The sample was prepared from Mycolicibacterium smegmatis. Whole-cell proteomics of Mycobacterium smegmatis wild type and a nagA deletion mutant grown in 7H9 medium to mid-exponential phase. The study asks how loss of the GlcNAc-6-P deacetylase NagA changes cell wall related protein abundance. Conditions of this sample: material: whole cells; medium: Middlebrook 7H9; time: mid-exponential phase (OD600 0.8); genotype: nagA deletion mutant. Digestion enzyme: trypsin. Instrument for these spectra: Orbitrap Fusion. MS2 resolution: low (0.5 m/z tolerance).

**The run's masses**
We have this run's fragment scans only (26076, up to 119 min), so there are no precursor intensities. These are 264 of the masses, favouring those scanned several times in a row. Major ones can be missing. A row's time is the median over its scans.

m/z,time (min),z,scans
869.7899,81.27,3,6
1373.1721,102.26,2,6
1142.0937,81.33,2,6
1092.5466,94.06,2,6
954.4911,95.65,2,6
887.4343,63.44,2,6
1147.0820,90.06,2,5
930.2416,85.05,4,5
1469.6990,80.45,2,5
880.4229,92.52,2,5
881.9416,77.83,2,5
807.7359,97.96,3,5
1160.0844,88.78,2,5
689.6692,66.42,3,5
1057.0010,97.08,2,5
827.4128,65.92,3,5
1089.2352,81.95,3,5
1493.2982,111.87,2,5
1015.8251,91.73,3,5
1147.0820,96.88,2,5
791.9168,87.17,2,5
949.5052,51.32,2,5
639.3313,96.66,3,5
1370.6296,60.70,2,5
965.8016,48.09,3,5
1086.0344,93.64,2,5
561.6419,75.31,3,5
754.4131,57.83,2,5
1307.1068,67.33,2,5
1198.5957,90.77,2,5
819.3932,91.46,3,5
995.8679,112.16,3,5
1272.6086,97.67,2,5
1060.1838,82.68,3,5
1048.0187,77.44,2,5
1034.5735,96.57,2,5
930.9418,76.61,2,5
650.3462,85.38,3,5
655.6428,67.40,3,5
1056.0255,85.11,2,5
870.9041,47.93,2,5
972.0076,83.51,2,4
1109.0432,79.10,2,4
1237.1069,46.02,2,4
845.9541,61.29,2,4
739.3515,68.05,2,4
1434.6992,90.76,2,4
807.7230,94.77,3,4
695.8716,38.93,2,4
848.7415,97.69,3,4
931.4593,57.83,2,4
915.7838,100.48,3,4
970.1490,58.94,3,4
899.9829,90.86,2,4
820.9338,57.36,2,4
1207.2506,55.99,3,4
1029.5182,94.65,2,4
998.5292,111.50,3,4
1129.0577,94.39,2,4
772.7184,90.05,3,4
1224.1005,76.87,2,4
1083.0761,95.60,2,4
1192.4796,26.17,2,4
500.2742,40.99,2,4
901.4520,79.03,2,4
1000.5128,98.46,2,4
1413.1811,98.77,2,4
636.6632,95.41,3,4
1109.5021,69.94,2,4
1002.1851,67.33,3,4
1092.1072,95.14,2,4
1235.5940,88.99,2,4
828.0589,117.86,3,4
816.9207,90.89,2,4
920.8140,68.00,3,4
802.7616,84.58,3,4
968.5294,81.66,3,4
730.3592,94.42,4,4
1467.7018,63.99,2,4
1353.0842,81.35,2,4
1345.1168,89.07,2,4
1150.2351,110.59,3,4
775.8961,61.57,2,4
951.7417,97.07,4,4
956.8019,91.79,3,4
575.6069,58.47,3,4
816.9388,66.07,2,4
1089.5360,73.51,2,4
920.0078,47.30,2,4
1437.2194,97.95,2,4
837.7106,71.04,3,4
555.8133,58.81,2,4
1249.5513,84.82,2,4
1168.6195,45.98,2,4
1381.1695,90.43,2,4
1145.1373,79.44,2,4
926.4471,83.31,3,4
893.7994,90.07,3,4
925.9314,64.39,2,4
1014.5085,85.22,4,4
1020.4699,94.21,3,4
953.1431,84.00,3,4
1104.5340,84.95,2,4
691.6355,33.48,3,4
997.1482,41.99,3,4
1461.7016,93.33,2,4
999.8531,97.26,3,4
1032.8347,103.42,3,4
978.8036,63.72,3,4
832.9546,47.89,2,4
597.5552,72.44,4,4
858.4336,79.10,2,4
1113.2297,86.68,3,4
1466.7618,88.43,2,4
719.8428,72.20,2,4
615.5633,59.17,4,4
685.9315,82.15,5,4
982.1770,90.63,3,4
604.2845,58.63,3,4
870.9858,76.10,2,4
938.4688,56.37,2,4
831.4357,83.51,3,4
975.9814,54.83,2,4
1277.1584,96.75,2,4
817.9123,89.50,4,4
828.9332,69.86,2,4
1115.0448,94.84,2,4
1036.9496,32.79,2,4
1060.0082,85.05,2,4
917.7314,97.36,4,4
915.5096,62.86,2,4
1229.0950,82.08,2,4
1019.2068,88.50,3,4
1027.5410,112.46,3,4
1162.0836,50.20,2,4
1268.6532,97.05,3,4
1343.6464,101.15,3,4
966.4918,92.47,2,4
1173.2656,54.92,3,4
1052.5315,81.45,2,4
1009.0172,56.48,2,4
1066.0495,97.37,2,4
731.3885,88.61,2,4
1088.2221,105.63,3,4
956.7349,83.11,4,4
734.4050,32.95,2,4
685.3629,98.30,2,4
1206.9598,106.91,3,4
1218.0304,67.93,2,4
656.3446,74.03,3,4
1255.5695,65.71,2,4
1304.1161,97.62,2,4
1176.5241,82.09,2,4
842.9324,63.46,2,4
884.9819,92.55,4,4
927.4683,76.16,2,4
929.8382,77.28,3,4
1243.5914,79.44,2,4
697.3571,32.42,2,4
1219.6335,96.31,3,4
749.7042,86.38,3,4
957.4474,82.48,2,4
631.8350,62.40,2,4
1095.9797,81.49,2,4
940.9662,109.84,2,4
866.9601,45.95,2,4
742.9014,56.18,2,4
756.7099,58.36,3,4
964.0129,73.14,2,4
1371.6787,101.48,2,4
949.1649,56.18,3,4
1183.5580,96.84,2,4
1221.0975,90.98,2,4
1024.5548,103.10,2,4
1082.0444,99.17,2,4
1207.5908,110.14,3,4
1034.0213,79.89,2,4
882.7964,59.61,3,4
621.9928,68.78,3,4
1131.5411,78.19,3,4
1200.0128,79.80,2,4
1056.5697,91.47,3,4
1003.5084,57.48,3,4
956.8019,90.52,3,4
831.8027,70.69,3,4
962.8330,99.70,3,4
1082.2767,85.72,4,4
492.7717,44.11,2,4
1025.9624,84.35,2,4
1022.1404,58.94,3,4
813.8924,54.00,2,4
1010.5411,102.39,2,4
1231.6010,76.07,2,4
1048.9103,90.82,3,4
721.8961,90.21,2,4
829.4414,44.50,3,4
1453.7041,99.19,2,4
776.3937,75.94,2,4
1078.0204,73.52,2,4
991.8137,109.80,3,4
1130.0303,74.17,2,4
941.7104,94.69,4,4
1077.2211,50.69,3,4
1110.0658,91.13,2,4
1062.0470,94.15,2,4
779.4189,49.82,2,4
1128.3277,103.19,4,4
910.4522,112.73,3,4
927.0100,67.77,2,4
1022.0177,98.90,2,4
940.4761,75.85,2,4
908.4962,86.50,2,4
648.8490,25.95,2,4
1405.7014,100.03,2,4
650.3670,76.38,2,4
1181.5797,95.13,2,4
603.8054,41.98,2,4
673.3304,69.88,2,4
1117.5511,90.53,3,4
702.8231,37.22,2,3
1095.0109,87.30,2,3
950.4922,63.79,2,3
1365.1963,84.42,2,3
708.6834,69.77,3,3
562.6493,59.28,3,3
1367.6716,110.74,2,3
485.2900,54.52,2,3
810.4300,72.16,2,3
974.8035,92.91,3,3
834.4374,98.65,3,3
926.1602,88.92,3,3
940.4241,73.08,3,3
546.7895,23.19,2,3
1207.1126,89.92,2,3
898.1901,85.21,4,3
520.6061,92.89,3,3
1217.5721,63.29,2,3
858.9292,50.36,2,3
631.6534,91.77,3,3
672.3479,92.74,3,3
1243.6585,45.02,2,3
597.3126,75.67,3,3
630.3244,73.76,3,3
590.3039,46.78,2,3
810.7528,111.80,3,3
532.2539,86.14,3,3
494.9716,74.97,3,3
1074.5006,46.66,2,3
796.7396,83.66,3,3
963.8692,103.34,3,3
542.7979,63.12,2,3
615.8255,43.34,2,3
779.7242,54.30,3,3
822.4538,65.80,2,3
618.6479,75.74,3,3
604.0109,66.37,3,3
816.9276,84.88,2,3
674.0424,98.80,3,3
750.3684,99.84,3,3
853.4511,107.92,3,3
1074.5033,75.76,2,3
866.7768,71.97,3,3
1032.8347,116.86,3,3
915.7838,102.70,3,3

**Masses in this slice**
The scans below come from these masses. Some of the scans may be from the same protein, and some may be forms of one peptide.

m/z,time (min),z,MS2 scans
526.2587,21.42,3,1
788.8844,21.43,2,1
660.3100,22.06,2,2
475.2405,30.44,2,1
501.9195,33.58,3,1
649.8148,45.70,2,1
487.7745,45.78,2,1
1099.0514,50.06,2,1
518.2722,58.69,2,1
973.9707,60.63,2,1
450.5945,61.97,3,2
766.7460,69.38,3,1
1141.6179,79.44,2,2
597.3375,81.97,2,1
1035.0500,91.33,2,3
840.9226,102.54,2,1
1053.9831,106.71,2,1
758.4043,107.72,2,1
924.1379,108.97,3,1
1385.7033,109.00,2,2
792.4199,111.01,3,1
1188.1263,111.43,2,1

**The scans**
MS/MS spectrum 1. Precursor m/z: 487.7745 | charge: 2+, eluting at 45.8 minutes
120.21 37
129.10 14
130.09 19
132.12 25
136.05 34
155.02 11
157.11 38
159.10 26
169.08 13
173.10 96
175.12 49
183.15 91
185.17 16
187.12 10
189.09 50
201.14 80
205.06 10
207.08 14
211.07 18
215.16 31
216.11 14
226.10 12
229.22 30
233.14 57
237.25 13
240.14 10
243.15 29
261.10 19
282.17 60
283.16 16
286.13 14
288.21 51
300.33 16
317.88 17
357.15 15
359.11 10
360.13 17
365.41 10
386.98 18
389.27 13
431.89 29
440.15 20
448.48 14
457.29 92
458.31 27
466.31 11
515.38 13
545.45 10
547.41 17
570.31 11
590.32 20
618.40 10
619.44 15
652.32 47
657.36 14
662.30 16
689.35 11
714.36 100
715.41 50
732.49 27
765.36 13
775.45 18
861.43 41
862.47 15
Fragment ions:
  120.21 immonium F
  157.11 y1-H2O+
  175.12 y1+
  229.22 y5++
  233.14 a2+
  243.15 b2-H2O+
  261.10 b2+
  360.13 y4+
  457.29 y5+
  458.31 y5+ iso1
  570.31 y6+
  657.36 y7+
  714.36 y8+
  715.41 y8+ iso1
  861.43 y9+
  862.47 y9+ iso1
Call: LFGSLPAGGR, confident
Source protein: Polyketide synthase (pks, Q3L885)

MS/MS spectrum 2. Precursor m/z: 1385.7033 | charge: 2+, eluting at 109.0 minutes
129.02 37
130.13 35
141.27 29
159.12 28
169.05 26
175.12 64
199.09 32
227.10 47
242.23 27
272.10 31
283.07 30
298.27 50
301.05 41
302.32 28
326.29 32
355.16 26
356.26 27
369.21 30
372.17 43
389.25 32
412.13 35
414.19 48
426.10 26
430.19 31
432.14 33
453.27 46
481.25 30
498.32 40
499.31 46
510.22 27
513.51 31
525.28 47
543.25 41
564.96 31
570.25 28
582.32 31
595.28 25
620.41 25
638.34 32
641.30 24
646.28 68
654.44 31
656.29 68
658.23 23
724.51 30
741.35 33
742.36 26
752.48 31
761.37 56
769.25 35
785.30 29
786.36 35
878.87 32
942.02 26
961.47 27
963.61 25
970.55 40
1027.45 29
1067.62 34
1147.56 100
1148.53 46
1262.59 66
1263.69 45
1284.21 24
Fragment ions:
  175.12 y1+
  199.09 a2+
  227.10 b2+
  356.26 b3+
  389.25 y3+
  453.27 b4-H2O+
  510.22 b5-H2O+
  638.34 b6-H2O+
  646.28 y5+
  656.29 b6+
  741.35 a7+
  761.37 y6+
  769.25 b7+
  961.47 y8+
  1027.45 b9+
  1147.56 y10+
  1148.53 y10+ iso1
  1262.59 y11+
  1263.69 y11+ iso1
Call: LLEDGQIEELAALIDGETVDEQTLR, confident
Source protein: Polyketide synthase (pks, Q3L885)

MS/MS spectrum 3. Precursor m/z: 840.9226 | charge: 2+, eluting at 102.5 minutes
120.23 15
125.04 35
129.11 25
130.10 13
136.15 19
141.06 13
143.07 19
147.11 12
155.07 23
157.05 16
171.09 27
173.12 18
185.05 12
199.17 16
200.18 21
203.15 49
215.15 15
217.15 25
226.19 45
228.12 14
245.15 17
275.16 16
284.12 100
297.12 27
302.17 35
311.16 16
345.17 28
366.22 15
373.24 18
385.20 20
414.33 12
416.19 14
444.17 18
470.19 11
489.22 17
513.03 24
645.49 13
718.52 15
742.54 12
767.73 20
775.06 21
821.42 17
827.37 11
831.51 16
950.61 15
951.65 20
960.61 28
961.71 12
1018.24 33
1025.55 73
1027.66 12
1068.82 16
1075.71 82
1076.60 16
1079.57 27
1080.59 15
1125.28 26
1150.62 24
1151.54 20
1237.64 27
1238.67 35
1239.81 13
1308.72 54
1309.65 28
Fragment ions:
  136.15 immonium Y
  157.05 y1-H2O+
  217.15 a2+
  245.15 b2+
  284.12 b3-H2O+
  302.17 b3+
  345.17 a4+
  373.24 b4+
  416.19 a5+
  444.17 b5+
  821.42 y6+
  950.61 y7+
  1079.57 y8+
  1080.59 y8+ iso1
  1150.62 y9+
  1151.54 y9+ iso1
  1237.64 y10+
  1308.72 y11+
  1309.65 y11+ iso1
Call: FPGAASAEEYWALLR, confident
Source protein: Polyketide synthase (pks, Q3L885)

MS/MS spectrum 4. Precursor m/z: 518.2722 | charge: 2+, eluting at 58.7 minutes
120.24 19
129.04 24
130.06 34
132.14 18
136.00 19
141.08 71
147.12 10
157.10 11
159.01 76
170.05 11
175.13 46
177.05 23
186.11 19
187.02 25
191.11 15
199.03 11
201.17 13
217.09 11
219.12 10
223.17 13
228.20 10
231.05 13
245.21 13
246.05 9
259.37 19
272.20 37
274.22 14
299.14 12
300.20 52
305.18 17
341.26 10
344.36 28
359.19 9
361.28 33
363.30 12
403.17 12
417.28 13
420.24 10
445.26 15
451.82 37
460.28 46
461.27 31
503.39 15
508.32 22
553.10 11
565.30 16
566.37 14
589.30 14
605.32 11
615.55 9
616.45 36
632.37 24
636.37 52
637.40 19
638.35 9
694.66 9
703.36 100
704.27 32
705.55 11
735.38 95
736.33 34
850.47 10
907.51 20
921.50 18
Fragment ions:
  120.24 immonium F
  129.04 b2+
  157.10 y1-H2O+
  159.01 immonium W
  175.13 y1+
  186.11 b3+
  305.18 a4+
  361.28 y2+
  420.24 b5+
  460.28 y3+
  616.45 y5+
  703.36 y6+
  704.27 y6+ iso1
  850.47 y7+
  907.51 y8+
Call: GAGFSGVVWR, confident
Source protein: Polyketide synthase (pks, Q3L885)

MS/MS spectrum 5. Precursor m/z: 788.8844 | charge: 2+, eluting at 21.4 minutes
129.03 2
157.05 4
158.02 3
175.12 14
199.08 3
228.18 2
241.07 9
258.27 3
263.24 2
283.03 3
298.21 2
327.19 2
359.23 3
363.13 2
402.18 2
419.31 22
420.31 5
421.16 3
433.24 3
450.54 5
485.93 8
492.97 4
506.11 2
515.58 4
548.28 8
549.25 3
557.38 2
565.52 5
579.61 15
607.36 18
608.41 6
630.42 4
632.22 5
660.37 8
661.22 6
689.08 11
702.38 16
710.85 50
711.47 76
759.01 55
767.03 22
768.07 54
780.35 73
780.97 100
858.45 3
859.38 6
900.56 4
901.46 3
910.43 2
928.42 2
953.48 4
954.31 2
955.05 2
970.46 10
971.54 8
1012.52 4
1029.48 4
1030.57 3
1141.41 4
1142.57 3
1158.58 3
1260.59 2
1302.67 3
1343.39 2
Fragment ions:
  157.05 y1-H2O+
  175.12 y1+
  241.07 b2-NH3+
  258.27 b2+
  298.21 b3-NH3+
  402.18 y3-NH3+
  419.31 y3+
  420.31 y3+ iso1
  485.93 y7++
  548.28 y4+
  549.25 y4+ iso1
  607.36 b5+
  608.41 b5+ iso1
  660.37 y10++ or y5-NH3+
  780.35 parent-H2O++
  900.56 b7+
  901.46 b7+ iso1
  953.48 y7-NH3+
  954.31 y7-NH3+ iso1
  970.46 y7+
  971.54 y7+ iso1
  1012.52 b8-NH3+
  1029.48 b8+
  1030.57 b8+ iso1
  1141.41 b9-NH3+
  1142.57 b9-NH3+ iso1
  1158.58 b9+
  1302.67 y10-NH3+
Call: TRGYEHREEPFR, confident
Source protein: Orotate phosphoribosyltransferase (pyrE, I7GB03)

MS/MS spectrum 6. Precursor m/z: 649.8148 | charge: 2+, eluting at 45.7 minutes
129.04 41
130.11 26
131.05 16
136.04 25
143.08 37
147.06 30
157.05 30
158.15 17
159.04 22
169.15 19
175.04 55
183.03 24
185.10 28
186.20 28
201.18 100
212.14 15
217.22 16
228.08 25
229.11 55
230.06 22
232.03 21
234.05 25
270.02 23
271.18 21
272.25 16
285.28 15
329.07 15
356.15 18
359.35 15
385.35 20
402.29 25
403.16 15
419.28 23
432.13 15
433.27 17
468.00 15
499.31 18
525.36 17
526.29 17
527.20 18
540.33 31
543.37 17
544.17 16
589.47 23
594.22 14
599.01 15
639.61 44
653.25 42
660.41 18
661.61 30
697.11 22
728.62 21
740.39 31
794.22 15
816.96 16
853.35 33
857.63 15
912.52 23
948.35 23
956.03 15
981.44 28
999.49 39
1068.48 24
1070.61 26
Fragment ions:
  136.04 immonium Y
  157.05 y1-H2O+
  175.04 y1+
  201.18 a2+
  229.11 b2+
  359.35 a4+
  526.29 y4+
  639.61 y5+
  660.41 b7+
  740.39 y6+
  912.52 y8+
  981.44 y9-H2O+
  999.49 y9+
  1070.61 y10+
Call: DLASGDTIYTSR, confident
Source protein: Polyketide synthase (pks, Q3L885)

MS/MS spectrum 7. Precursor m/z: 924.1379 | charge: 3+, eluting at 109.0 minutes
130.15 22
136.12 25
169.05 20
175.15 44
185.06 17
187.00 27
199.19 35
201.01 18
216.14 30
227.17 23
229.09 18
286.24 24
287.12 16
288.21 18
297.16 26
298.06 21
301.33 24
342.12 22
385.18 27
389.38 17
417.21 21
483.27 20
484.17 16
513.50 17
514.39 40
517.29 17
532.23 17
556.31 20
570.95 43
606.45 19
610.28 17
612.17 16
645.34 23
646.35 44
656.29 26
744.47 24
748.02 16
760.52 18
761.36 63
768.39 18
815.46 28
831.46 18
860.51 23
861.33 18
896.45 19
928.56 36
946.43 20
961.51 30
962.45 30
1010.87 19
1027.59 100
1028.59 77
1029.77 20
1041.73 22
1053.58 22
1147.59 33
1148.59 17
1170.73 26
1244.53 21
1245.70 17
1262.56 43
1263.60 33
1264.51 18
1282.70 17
Same neutral mass as scan 2, in a different charge state and at about the same time. Shared peaks include scan 2's b9+, y1+, y3+, y5+, y6+, y8+, y10+ and y11+.
Fragment ions:
  175.15 y1+
  199.19 a2+
  227.17 b2+
  288.21 y2+
  389.38 y3+
  514.39 b9++
  517.29 y4+
  570.95 b10++
  646.35 y5+
  656.29 b6+
  761.36 y6+
  860.51 y7+
  896.45 b17-H2O++
  961.51 y8+
  1027.59 b9+
  1028.59 b9+ iso1
  1147.59 y10+
  1148.59 y10+ iso1
  1244.53 y11-H2O+
  1245.70 y11-H2O+ iso1
  1262.56 y11+
  1263.60 y11+ iso1
  1282.70 b12+
Call: LLEDGQIEELAALIDGETVDEQTLR, confident
Source protein: Polyketide synthase (pks, Q3L885)

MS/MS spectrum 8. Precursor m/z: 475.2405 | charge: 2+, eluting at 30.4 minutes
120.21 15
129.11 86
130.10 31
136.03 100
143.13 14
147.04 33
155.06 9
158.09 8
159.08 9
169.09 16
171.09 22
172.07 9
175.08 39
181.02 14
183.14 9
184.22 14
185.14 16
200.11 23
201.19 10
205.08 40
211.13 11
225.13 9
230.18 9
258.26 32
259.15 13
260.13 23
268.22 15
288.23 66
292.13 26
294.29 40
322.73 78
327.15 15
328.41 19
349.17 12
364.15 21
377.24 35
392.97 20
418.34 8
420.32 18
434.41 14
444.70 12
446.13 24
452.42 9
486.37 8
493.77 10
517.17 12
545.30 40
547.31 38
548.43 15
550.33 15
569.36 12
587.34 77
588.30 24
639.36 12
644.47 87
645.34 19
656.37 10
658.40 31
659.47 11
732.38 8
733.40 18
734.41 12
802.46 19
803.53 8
Fragment ions:
  129.11 b2+
  136.03 immonium Y
  158.09 y1-NH3+
  175.08 y1+
  288.23 y2+
  292.13 b3+
  294.29 y5++
  547.31 b6+
  548.43 b6+ iso1
  569.36 y5-H2O+
  587.34 y5+
  588.30 y5+ iso1
  658.40 y6+
  659.47 y6+ iso1
Call: AGYAPSDLR, confident
Source protein: Polyketide synthase (pks, Q3L885)

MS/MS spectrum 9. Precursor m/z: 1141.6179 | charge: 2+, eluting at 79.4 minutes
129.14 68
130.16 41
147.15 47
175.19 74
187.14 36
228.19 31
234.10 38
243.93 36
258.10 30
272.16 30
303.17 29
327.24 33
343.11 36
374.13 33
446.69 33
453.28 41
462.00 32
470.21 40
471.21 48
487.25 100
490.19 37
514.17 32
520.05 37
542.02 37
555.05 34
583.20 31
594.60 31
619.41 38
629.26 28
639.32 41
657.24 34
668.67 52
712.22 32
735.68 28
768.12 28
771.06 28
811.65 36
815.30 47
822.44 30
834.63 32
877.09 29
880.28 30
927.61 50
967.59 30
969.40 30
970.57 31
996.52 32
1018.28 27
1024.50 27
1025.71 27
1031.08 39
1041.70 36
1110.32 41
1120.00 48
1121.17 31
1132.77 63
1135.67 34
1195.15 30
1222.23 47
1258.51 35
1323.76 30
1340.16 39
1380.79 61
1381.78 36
Fragment ions:
  175.19 y1+
  243.93 a3+
  272.16 b3+
  303.17 y3+
  343.11 b4+
  374.13 y4+
  453.28 b6-H2O+
  471.21 b6+
  487.25 y5+
  629.26 y12++
  735.68 y14++
  815.30 y8+
  970.57 y20++
  1025.71 b12+
  1041.70 y22++
  1132.77 parent-H2O++
Call: VTAAGAVVSGVIPMVDRGDIAAGR, fairly confident
Source protein: Orotate phosphoribosyltransferase (pyrE, I7GB03)

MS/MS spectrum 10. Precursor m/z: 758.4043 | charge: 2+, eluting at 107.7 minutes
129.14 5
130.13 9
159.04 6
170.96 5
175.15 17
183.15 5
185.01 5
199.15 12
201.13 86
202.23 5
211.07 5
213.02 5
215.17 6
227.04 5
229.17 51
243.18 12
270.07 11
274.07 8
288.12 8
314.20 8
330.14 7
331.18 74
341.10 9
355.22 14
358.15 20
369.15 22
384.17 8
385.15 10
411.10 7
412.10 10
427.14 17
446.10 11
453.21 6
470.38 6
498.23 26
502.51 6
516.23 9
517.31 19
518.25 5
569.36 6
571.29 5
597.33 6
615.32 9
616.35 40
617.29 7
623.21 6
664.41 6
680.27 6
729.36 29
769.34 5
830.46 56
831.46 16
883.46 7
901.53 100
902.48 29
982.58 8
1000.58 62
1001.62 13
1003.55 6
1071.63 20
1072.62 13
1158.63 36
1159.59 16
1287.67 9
Fragment ions:
  175.15 y1+
  201.13 a2+
  211.07 b2-H2O+
  229.17 b2+
  274.07 y2+
  314.20 y3-NH3+
  330.14 a3+
  331.18 y3+
  341.10 b3-NH3+
  358.15 b3+
  427.14 b4-H2O+
  446.10 y4+
  498.23 b5-H2O+
  516.23 b5+
  517.31 y5+
  518.25 y5+ iso1
  597.33 b6-H2O+
  615.32 b6+
  616.35 y6+
  617.29 y6+ iso1
  729.36 y7+
  769.34 b8-H2O+
  830.46 y8+
  831.46 y8+ iso1
  901.53 y9+
  902.48 y9+ iso1
  982.58 y10-H2O+
  1000.58 y10+
  1001.62 y10+ iso1
  1071.63 y11+
  1072.62 y11+ iso1
  1158.63 y12+
  1159.59 y12+ iso1
  1287.67 y13+
Call: DLESAVATLVADGVR, confident
Source protein: Polyketide synthase (pks, Q3L885)

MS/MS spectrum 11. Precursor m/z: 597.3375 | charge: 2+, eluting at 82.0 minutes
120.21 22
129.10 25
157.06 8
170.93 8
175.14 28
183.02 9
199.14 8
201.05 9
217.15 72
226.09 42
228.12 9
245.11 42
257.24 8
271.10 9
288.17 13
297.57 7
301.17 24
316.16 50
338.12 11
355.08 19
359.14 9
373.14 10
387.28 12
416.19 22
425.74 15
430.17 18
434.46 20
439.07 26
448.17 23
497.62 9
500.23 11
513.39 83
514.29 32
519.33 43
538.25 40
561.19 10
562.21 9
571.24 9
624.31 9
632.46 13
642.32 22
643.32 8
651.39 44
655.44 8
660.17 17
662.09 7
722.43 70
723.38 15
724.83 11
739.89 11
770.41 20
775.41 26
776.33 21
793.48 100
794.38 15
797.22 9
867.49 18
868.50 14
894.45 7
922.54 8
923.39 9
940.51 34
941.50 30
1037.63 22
Fragment ions:
  120.21 immonium F
  129.10 a2+
  157.06 b2+
  175.14 y1+
  226.09 a3+
  338.12 y2+
  373.14 a4+
  519.33 y9++
  538.25 y4+
  651.39 y5+
  722.43 y6+
  723.38 y6+ iso1
  775.41 y7-H2O+
  793.48 y7+
  794.38 y7+ iso1
  922.54 y8-H2O+
  940.51 y8+
  1037.63 y9+
Call: GVPFAALVTYR, confident
Source protein: Orotate phosphoribosyltransferase (pyrE, I7GB03)

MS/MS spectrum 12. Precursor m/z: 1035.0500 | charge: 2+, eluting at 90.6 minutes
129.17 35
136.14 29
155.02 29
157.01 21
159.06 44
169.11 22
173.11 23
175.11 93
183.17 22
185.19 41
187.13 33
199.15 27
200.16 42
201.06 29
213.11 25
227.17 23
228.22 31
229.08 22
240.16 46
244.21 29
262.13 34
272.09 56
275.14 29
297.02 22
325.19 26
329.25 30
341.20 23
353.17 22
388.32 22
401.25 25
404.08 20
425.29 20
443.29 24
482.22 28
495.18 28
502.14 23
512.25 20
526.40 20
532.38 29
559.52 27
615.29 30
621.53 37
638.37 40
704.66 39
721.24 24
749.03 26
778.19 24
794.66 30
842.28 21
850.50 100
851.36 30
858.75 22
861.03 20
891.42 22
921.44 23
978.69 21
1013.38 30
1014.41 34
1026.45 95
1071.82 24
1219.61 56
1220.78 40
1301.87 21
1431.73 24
Fragment ions:
  157.01 y1-H2O+
  159.06 immonium W
  169.11 b2+
  175.11 y1+
  240.16 b3+
  325.19 a4+
  353.17 b4+
  401.25 y3+
  482.22 b5+
  638.37 b6+
  704.66 b13++
  794.66 y13++
  850.50 b8+
  851.36 b8+ iso1
  891.42 b16++
  1026.45 parent-H2O++
  1219.61 y10+
  1220.78 y10+ iso1
  1431.73 y12+
Call: PAAIERPDTWQAAFNLIR, confident
Source protein: Orotate phosphoribosyltransferase (pyrE, I7GB03)

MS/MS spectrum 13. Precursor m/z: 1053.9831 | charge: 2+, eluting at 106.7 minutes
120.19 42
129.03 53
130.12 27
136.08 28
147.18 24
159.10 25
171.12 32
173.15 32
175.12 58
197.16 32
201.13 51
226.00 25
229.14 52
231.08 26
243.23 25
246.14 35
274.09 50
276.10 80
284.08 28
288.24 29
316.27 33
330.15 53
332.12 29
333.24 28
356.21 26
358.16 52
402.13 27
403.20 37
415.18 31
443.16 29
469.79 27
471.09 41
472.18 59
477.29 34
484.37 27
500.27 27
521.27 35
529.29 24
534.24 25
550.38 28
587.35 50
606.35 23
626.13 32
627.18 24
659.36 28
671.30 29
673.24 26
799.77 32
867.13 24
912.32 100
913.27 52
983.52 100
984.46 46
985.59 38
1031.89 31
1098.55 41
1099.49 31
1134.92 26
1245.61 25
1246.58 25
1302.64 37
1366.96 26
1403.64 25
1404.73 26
Fragment ions:
  120.19 immonium F
  129.03 b2+
  175.12 y1+
  246.14 y2+
  276.10 b3+
  472.18 b5-H2O+
  521.27 y5+
  867.13 y16++
  912.32 y8+
  913.27 y8+ iso1
  983.52 y9+
  984.46 y9+ iso1
  1098.55 y10+
  1099.49 y10+ iso1
  1245.61 y11+
  1302.64 y12+
  1403.64 y13+
  1404.73 y13+ iso1
Call: AGFVDDVTGFDAPFFGMSAR, confident
Source protein: Polyketide synthase (pks, Q3L885)

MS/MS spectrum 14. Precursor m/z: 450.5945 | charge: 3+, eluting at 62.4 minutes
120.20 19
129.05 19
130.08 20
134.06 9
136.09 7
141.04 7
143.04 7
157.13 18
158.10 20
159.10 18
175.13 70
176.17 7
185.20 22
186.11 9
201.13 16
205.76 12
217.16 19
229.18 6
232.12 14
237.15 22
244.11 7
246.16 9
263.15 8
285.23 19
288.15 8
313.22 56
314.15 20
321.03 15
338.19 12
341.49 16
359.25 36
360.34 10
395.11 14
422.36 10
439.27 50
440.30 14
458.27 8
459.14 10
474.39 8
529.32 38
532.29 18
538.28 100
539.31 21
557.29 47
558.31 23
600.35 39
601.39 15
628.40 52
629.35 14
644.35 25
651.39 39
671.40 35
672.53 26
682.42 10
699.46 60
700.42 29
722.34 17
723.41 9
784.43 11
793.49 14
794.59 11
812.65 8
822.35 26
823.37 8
Compared with scan 11, this peptide measures about 156.10 Da heavier. Recurring here: that scan's y1+, y2+, y4+, y5+, y6+ and y7+. Moved by the same mass: that scan's b2+ to 313.22 (b3+ here).
Fragment ions:
  120.20 immonium F
  129.05 a1+
  136.09 immonium Y
  157.13 y1-H2O+ or b3++
  158.10 y1-NH3+
  175.13 y1+
  205.76 b4++
  285.23 a3+
  313.22 b3+
  338.19 y2+
  439.27 y3+
  440.30 y3+ iso1
  529.32 a5+
  538.28 y4+
  557.29 b5+
  558.31 b5+ iso1
  628.40 b6+
  629.35 b6+ iso1
  651.39 y5+
  699.46 b7+
  700.42 b7+ iso1
  722.34 y6+
  723.41 y6+ iso1
  793.49 y7+
Call: RGVPFAALVTYR, confident
Source protein: Orotate phosphoribosyltransferase (pyrE, I7GB03)

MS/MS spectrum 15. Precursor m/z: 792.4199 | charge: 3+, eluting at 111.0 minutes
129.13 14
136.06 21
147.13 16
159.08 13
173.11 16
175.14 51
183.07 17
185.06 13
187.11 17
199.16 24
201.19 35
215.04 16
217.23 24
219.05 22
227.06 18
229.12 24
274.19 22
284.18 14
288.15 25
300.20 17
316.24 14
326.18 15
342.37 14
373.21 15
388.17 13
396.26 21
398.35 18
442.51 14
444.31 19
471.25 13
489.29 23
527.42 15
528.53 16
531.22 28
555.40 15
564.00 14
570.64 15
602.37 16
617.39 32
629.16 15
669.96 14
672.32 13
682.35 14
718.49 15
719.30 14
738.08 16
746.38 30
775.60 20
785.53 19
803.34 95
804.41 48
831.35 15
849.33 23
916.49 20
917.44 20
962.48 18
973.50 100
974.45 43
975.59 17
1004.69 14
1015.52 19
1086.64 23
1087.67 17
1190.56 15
Fragment ions:
  136.06 immonium Y
  173.11 a2+
  175.14 y1+
  183.07 b2-H2O+
  201.19 b2+
  274.19 y2+
  288.15 a3+
  316.24 b3+
  388.17 y3+
  471.25 y4-H2O+
  489.29 y4+
  617.39 y5+
  746.38 y6+
  803.34 y7+
  804.41 y7+ iso1
  831.35 b8-H2O+
  849.33 b8+
  916.49 y8+
  962.48 b9+
  973.50 y9+
  974.45 y9+ iso1
  1086.64 y10+
  1087.67 y10+ iso1
  1190.56 b11+
Call: LSDAADYLLVEVLGLGEQTNVR, confident
Source protein: Polyketide synthase (pks, Q3L885)

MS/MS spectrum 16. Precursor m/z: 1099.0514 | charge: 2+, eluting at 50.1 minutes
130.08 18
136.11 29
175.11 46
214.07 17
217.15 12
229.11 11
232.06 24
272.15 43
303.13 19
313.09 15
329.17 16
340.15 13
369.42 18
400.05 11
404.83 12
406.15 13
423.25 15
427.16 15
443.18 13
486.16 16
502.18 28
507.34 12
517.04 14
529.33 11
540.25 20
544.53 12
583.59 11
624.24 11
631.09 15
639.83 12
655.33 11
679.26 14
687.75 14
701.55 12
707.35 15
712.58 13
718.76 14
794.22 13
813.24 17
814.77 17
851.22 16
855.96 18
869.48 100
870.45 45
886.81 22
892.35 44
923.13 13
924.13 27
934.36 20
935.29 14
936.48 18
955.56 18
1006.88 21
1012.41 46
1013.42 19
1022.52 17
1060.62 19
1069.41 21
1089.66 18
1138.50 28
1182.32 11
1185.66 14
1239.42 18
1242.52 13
Fragment ions:
  175.11 y1+
  303.13 y2+
  329.17 b4+
  443.18 b5+
  502.18 y4+
  869.48 y8+
  870.45 y8+ iso1
  1069.41 y10+
Call: GSAINQDGASGGLTVPNGVAQQR, fairly confident
Source protein: Polyketide synthase (pks, Q3L885)

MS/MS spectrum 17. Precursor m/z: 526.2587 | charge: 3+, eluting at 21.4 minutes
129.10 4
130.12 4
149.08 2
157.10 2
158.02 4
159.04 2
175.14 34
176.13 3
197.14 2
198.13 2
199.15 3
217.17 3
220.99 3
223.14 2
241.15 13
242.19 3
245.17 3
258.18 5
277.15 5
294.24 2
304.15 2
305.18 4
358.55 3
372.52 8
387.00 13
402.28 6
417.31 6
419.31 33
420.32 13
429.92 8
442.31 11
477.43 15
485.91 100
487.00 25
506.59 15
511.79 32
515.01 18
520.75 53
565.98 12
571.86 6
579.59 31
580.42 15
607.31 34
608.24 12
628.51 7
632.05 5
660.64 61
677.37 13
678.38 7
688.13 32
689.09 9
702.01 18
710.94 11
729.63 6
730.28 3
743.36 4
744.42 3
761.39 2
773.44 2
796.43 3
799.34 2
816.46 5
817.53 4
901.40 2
Same neutral mass as scan 5, at another charge and at about the same time. The peaks in common include that scan's b2+, b5+, y1+, y3+ and y7++.
Fragment ions:
  157.10 y1-H2O+
  175.14 y1+
  241.15 b2-NH3+
  258.18 b2+
  305.18 y2-NH3+
  387.00 b9+++
  402.28 y3-NH3+
  417.31 y6++
  419.31 y3+
  420.32 y3+ iso1
  485.91 y7++
  579.59 b9++
  607.31 b5+
  608.24 b5+ iso1
  628.51 b10++
  632.05 y9++
  660.64 y10++
  677.37 y5+
  678.38 y5+ iso1
  702.01 b11++
Call: TRGYEHREEPFR, confident
Source protein: Orotate phosphoribosyltransferase (pyrE, I7GB03)

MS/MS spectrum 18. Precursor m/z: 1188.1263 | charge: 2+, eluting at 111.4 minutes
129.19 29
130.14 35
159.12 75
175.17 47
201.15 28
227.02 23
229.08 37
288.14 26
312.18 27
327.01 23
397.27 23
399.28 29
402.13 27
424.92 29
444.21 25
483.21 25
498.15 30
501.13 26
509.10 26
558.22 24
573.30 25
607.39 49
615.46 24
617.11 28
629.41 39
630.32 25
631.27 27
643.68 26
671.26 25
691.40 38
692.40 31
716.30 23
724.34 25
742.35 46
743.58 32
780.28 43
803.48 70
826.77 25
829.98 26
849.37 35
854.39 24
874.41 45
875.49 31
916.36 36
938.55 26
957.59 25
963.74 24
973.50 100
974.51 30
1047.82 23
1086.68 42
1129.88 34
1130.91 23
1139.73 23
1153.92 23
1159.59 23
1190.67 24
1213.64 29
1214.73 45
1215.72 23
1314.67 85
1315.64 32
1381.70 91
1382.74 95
Same neutral mass as scan 15, in a different charge state and at about the same time. Recurring here: scan 15's b8+, b11+, y1+, y5+, y7+, y8+, y9+ and y10+.
Fragment ions:
  175.17 y1+
  201.15 b2+
  288.14 a3+
  573.30 b6+
  617.11 y5+
  803.48 y7+
  849.37 b8+
  916.36 y8+
  973.50 y9+
  974.51 y9+ iso1
  1086.68 y10+
  1190.67 b11+
  1314.67 y12+
  1315.64 y12+ iso1
Call: LSDAADYLLVEVLGLGEQTNVR, confident
Source protein: Polyketide synthase (pks, Q3L885)

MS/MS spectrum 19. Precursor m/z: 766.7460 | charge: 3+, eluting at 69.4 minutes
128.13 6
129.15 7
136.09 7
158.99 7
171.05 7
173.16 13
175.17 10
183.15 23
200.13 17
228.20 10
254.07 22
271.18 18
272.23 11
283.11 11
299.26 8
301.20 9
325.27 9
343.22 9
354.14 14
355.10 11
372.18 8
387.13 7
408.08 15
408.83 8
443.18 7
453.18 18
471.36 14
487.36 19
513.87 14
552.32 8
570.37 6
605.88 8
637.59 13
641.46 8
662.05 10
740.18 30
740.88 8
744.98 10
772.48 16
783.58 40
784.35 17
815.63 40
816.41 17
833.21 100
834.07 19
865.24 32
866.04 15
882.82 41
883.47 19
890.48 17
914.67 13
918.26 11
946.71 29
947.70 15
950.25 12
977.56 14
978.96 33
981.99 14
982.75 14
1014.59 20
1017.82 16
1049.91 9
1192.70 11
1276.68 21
Relative to scan 9, the neutral mass is about 15.99 Da heavier. The peaks in common include that scan's b4+, b6+, y1+ and y5+. Shifted by that mass, divided by the ion's charge: that scan's y12++ to 637.59, y20++ to 978.96, y22++ to 1049.91.
Fragment ions:
  173.16 a2+
  175.17 y1+
  183.15 b2-H2O+
  254.07 b3-H2O+
  325.27 b4-H2O+
  343.22 b4+
  372.18 a5+
  443.18 a6+
  453.18 b6-H2O+
  471.36 b6+
  487.36 y5+
  552.32 b7-H2O+
  570.37 b7+
  637.59 y12++
  815.63 y16++ or y8+
  865.24 y17++
  914.67 y18++
  950.25 y19++
  978.96 y20++
  1049.91 y22++
Call: VTAAGAVVSGVIPM(+15.99)VDRGDIAAGR, fairly confident
Source protein: Orotate phosphoribosyltransferase (pyrE, I7GB03)

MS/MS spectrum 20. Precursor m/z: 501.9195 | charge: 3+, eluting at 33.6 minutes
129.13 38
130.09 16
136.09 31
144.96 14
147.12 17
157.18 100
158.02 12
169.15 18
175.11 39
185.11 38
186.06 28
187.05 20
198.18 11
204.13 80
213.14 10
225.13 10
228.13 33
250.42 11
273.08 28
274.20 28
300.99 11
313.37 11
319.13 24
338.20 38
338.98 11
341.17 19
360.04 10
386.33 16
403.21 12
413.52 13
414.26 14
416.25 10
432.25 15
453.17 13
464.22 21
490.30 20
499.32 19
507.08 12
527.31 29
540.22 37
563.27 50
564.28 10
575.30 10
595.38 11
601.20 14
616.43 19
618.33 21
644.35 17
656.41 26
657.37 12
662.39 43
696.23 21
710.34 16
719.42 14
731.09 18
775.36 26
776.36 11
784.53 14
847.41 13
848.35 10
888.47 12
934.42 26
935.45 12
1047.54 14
Fragment ions:
  129.13 y1-H2O+
  136.09 immonium Y
  147.12 y1+
  157.18 a2+
  185.11 b2+
  204.13 y2+
  319.13 y3+
  414.26 y4-H2O+
  432.25 y4+
  595.38 y5+
  696.23 y13++
  710.34 y6+
  847.41 y7+
  934.42 y8+
  935.45 y8+ iso1
  1047.54 y9+
Call: LASGQLSHDYIDGK, confident
Source protein: Orotate phosphoribosyltransferase (pyrE, I7GB03)

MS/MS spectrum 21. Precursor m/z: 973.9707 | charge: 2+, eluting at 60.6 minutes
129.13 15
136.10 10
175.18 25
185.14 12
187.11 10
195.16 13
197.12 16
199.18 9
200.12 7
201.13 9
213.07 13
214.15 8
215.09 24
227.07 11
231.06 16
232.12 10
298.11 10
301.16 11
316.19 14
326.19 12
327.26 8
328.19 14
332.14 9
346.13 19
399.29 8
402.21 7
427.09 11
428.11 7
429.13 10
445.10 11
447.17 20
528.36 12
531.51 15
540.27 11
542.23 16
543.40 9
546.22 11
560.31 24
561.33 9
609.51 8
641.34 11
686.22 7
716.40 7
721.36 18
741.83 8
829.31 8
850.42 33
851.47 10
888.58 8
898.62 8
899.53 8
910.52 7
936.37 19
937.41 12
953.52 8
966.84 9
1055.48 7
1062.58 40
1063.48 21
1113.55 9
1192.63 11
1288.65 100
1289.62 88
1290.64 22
Fragment ions:
  136.10 immonium Y
  175.18 y1+
  187.11 a2+
  197.12 b2-H2O+
  215.09 b2+
  316.19 a3+
  326.19 b3-H2O+
  402.21 y3+
  542.23 b5-H2O+
  560.31 b5+
  561.33 b5+ iso1
  641.34 b6-H2O+
  721.36 y6+
  850.42 y7+
  851.47 y7+ iso1
  1062.58 y9+
  1063.48 y9+ iso1
  1288.65 y11+
  1289.62 y11+ iso1
Call: LTETDVPEPDEGYVQVR, confident
Source protein: Polyketide synthase (pks, Q3L885)

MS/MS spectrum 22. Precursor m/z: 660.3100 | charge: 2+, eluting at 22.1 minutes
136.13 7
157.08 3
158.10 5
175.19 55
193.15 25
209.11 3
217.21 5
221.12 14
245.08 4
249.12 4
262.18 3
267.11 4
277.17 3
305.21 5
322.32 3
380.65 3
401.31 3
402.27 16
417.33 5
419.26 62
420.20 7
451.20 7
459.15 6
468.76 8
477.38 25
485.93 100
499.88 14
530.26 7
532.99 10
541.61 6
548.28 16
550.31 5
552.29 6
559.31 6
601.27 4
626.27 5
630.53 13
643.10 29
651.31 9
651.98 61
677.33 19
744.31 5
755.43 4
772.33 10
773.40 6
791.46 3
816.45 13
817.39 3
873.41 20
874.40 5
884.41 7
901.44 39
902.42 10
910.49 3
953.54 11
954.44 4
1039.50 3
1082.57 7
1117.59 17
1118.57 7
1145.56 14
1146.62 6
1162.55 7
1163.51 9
Compared with scan 5, the neutral mass is about 257.15 Da lighter. Shared peaks include scan 5's y1+, y3+, y4+ and y7++. Shifted by that mass: scan 5's b8+ to 772.33 (b6+ here), b9+ to 901.44 (b7+ here).
Fragment ions:
  136.13 immonium Y
  157.08 y1-H2O+
  158.10 y1-NH3+
  175.19 y1+
  193.15 a2+
  221.12 b2+
  305.21 y2-NH3+
  401.31 y3-H2O+
  402.27 y3-NH3+
  417.33 y6++
  419.26 y3+
  420.20 y3+ iso1
  459.15 a4+
  485.93 y7++
  499.88 b8++
  530.26 y4-H2O+
  548.28 y4+
  550.31 y8++
  626.27 b5-NH3+
  651.31 parent-H2O++
  677.33 y5+
  755.43 b6-NH3+
  772.33 b6+
  773.40 b6+ iso1
  816.45 y6-NH3+
  817.39 y6-NH3+ iso1
  873.41 a7+
  884.41 b7-NH3+
  901.44 b7+
  902.42 b7+ iso1
  953.54 y7-NH3+
  954.44 y7-NH3+ iso1
  1082.57 y8-NH3+
  1145.56 b9+
  1146.62 b9+ iso1
Call: GYEHREEPFR, confident
Source protein: Orotate phosphoribosyltransferase (pyrE, I7GB03)

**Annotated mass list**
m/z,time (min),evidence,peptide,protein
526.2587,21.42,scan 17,TRGYEHREEPFR,pyrE
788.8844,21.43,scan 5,TRGYEHREEPFR,pyrE
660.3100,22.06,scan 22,GYEHREEPFR,pyrE
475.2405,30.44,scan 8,AGYAPSDLR,pks
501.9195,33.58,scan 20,LASGQLSHDYIDGK,pyrE
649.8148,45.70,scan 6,DLASGDTIYTSR,pks
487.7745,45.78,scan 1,LFGSLPAGGR,pks
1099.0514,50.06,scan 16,GSAINQDGASGGLTVPNGVAQQR,pks
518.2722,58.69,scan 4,GAGFSGVVWR,pks
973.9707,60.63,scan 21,LTETDVPEPDEGYVQVR,pks
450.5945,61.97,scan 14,RGVPFAALVTYR,pyrE
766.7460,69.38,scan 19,VTAAGAVVSGVIPM(+15.99)VDRGDIAAGR,pyrE
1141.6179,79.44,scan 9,VTAAGAVVSGVIPMVDRGDIAAGR,pyrE
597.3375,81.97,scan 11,GVPFAALVTYR,pyrE
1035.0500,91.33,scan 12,PAAIERPDTWQAAFNLIR,pyrE
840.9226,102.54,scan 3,FPGAASAEEYWALLR,pks
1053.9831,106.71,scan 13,AGFVDDVTGFDAPFFGMSAR,pks
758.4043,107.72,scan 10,DLESAVATLVADGVR,pks
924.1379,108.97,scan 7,LLEDGQIEELAALIDGETVDEQTLR,pks
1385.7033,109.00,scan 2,LLEDGQIEELAALIDGETVDEQTLR,pks
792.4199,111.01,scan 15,LSDAADYLLVEVLGLGEQTNVR,pks
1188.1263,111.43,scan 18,LSDAADYLLVEVLGLGEQTNVR,pks

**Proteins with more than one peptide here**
- Scans 1, 2, 3, 4, 6, 7, 8, 10, 13, 15, 16, 18 and 21: 11 peptides of Polyketide synthase (pks, Q3L885). These scans cover residues 23-37, 72-91, 275-297, 668-677, 716-730, 922-946, 1528-1549, 1662-1670, 2468-2479, 2820-2829 and 2985-3001 of its 3652 residues.
- Scans 5, 9, 11, 12, 14, 17, 19, 20 and 22: 7 peptides of Orotate phosphoribosyltransferase (pyrE, I7GB03). These scans cover residues 2-45, 144-167 and 171-182 of its 192 residues.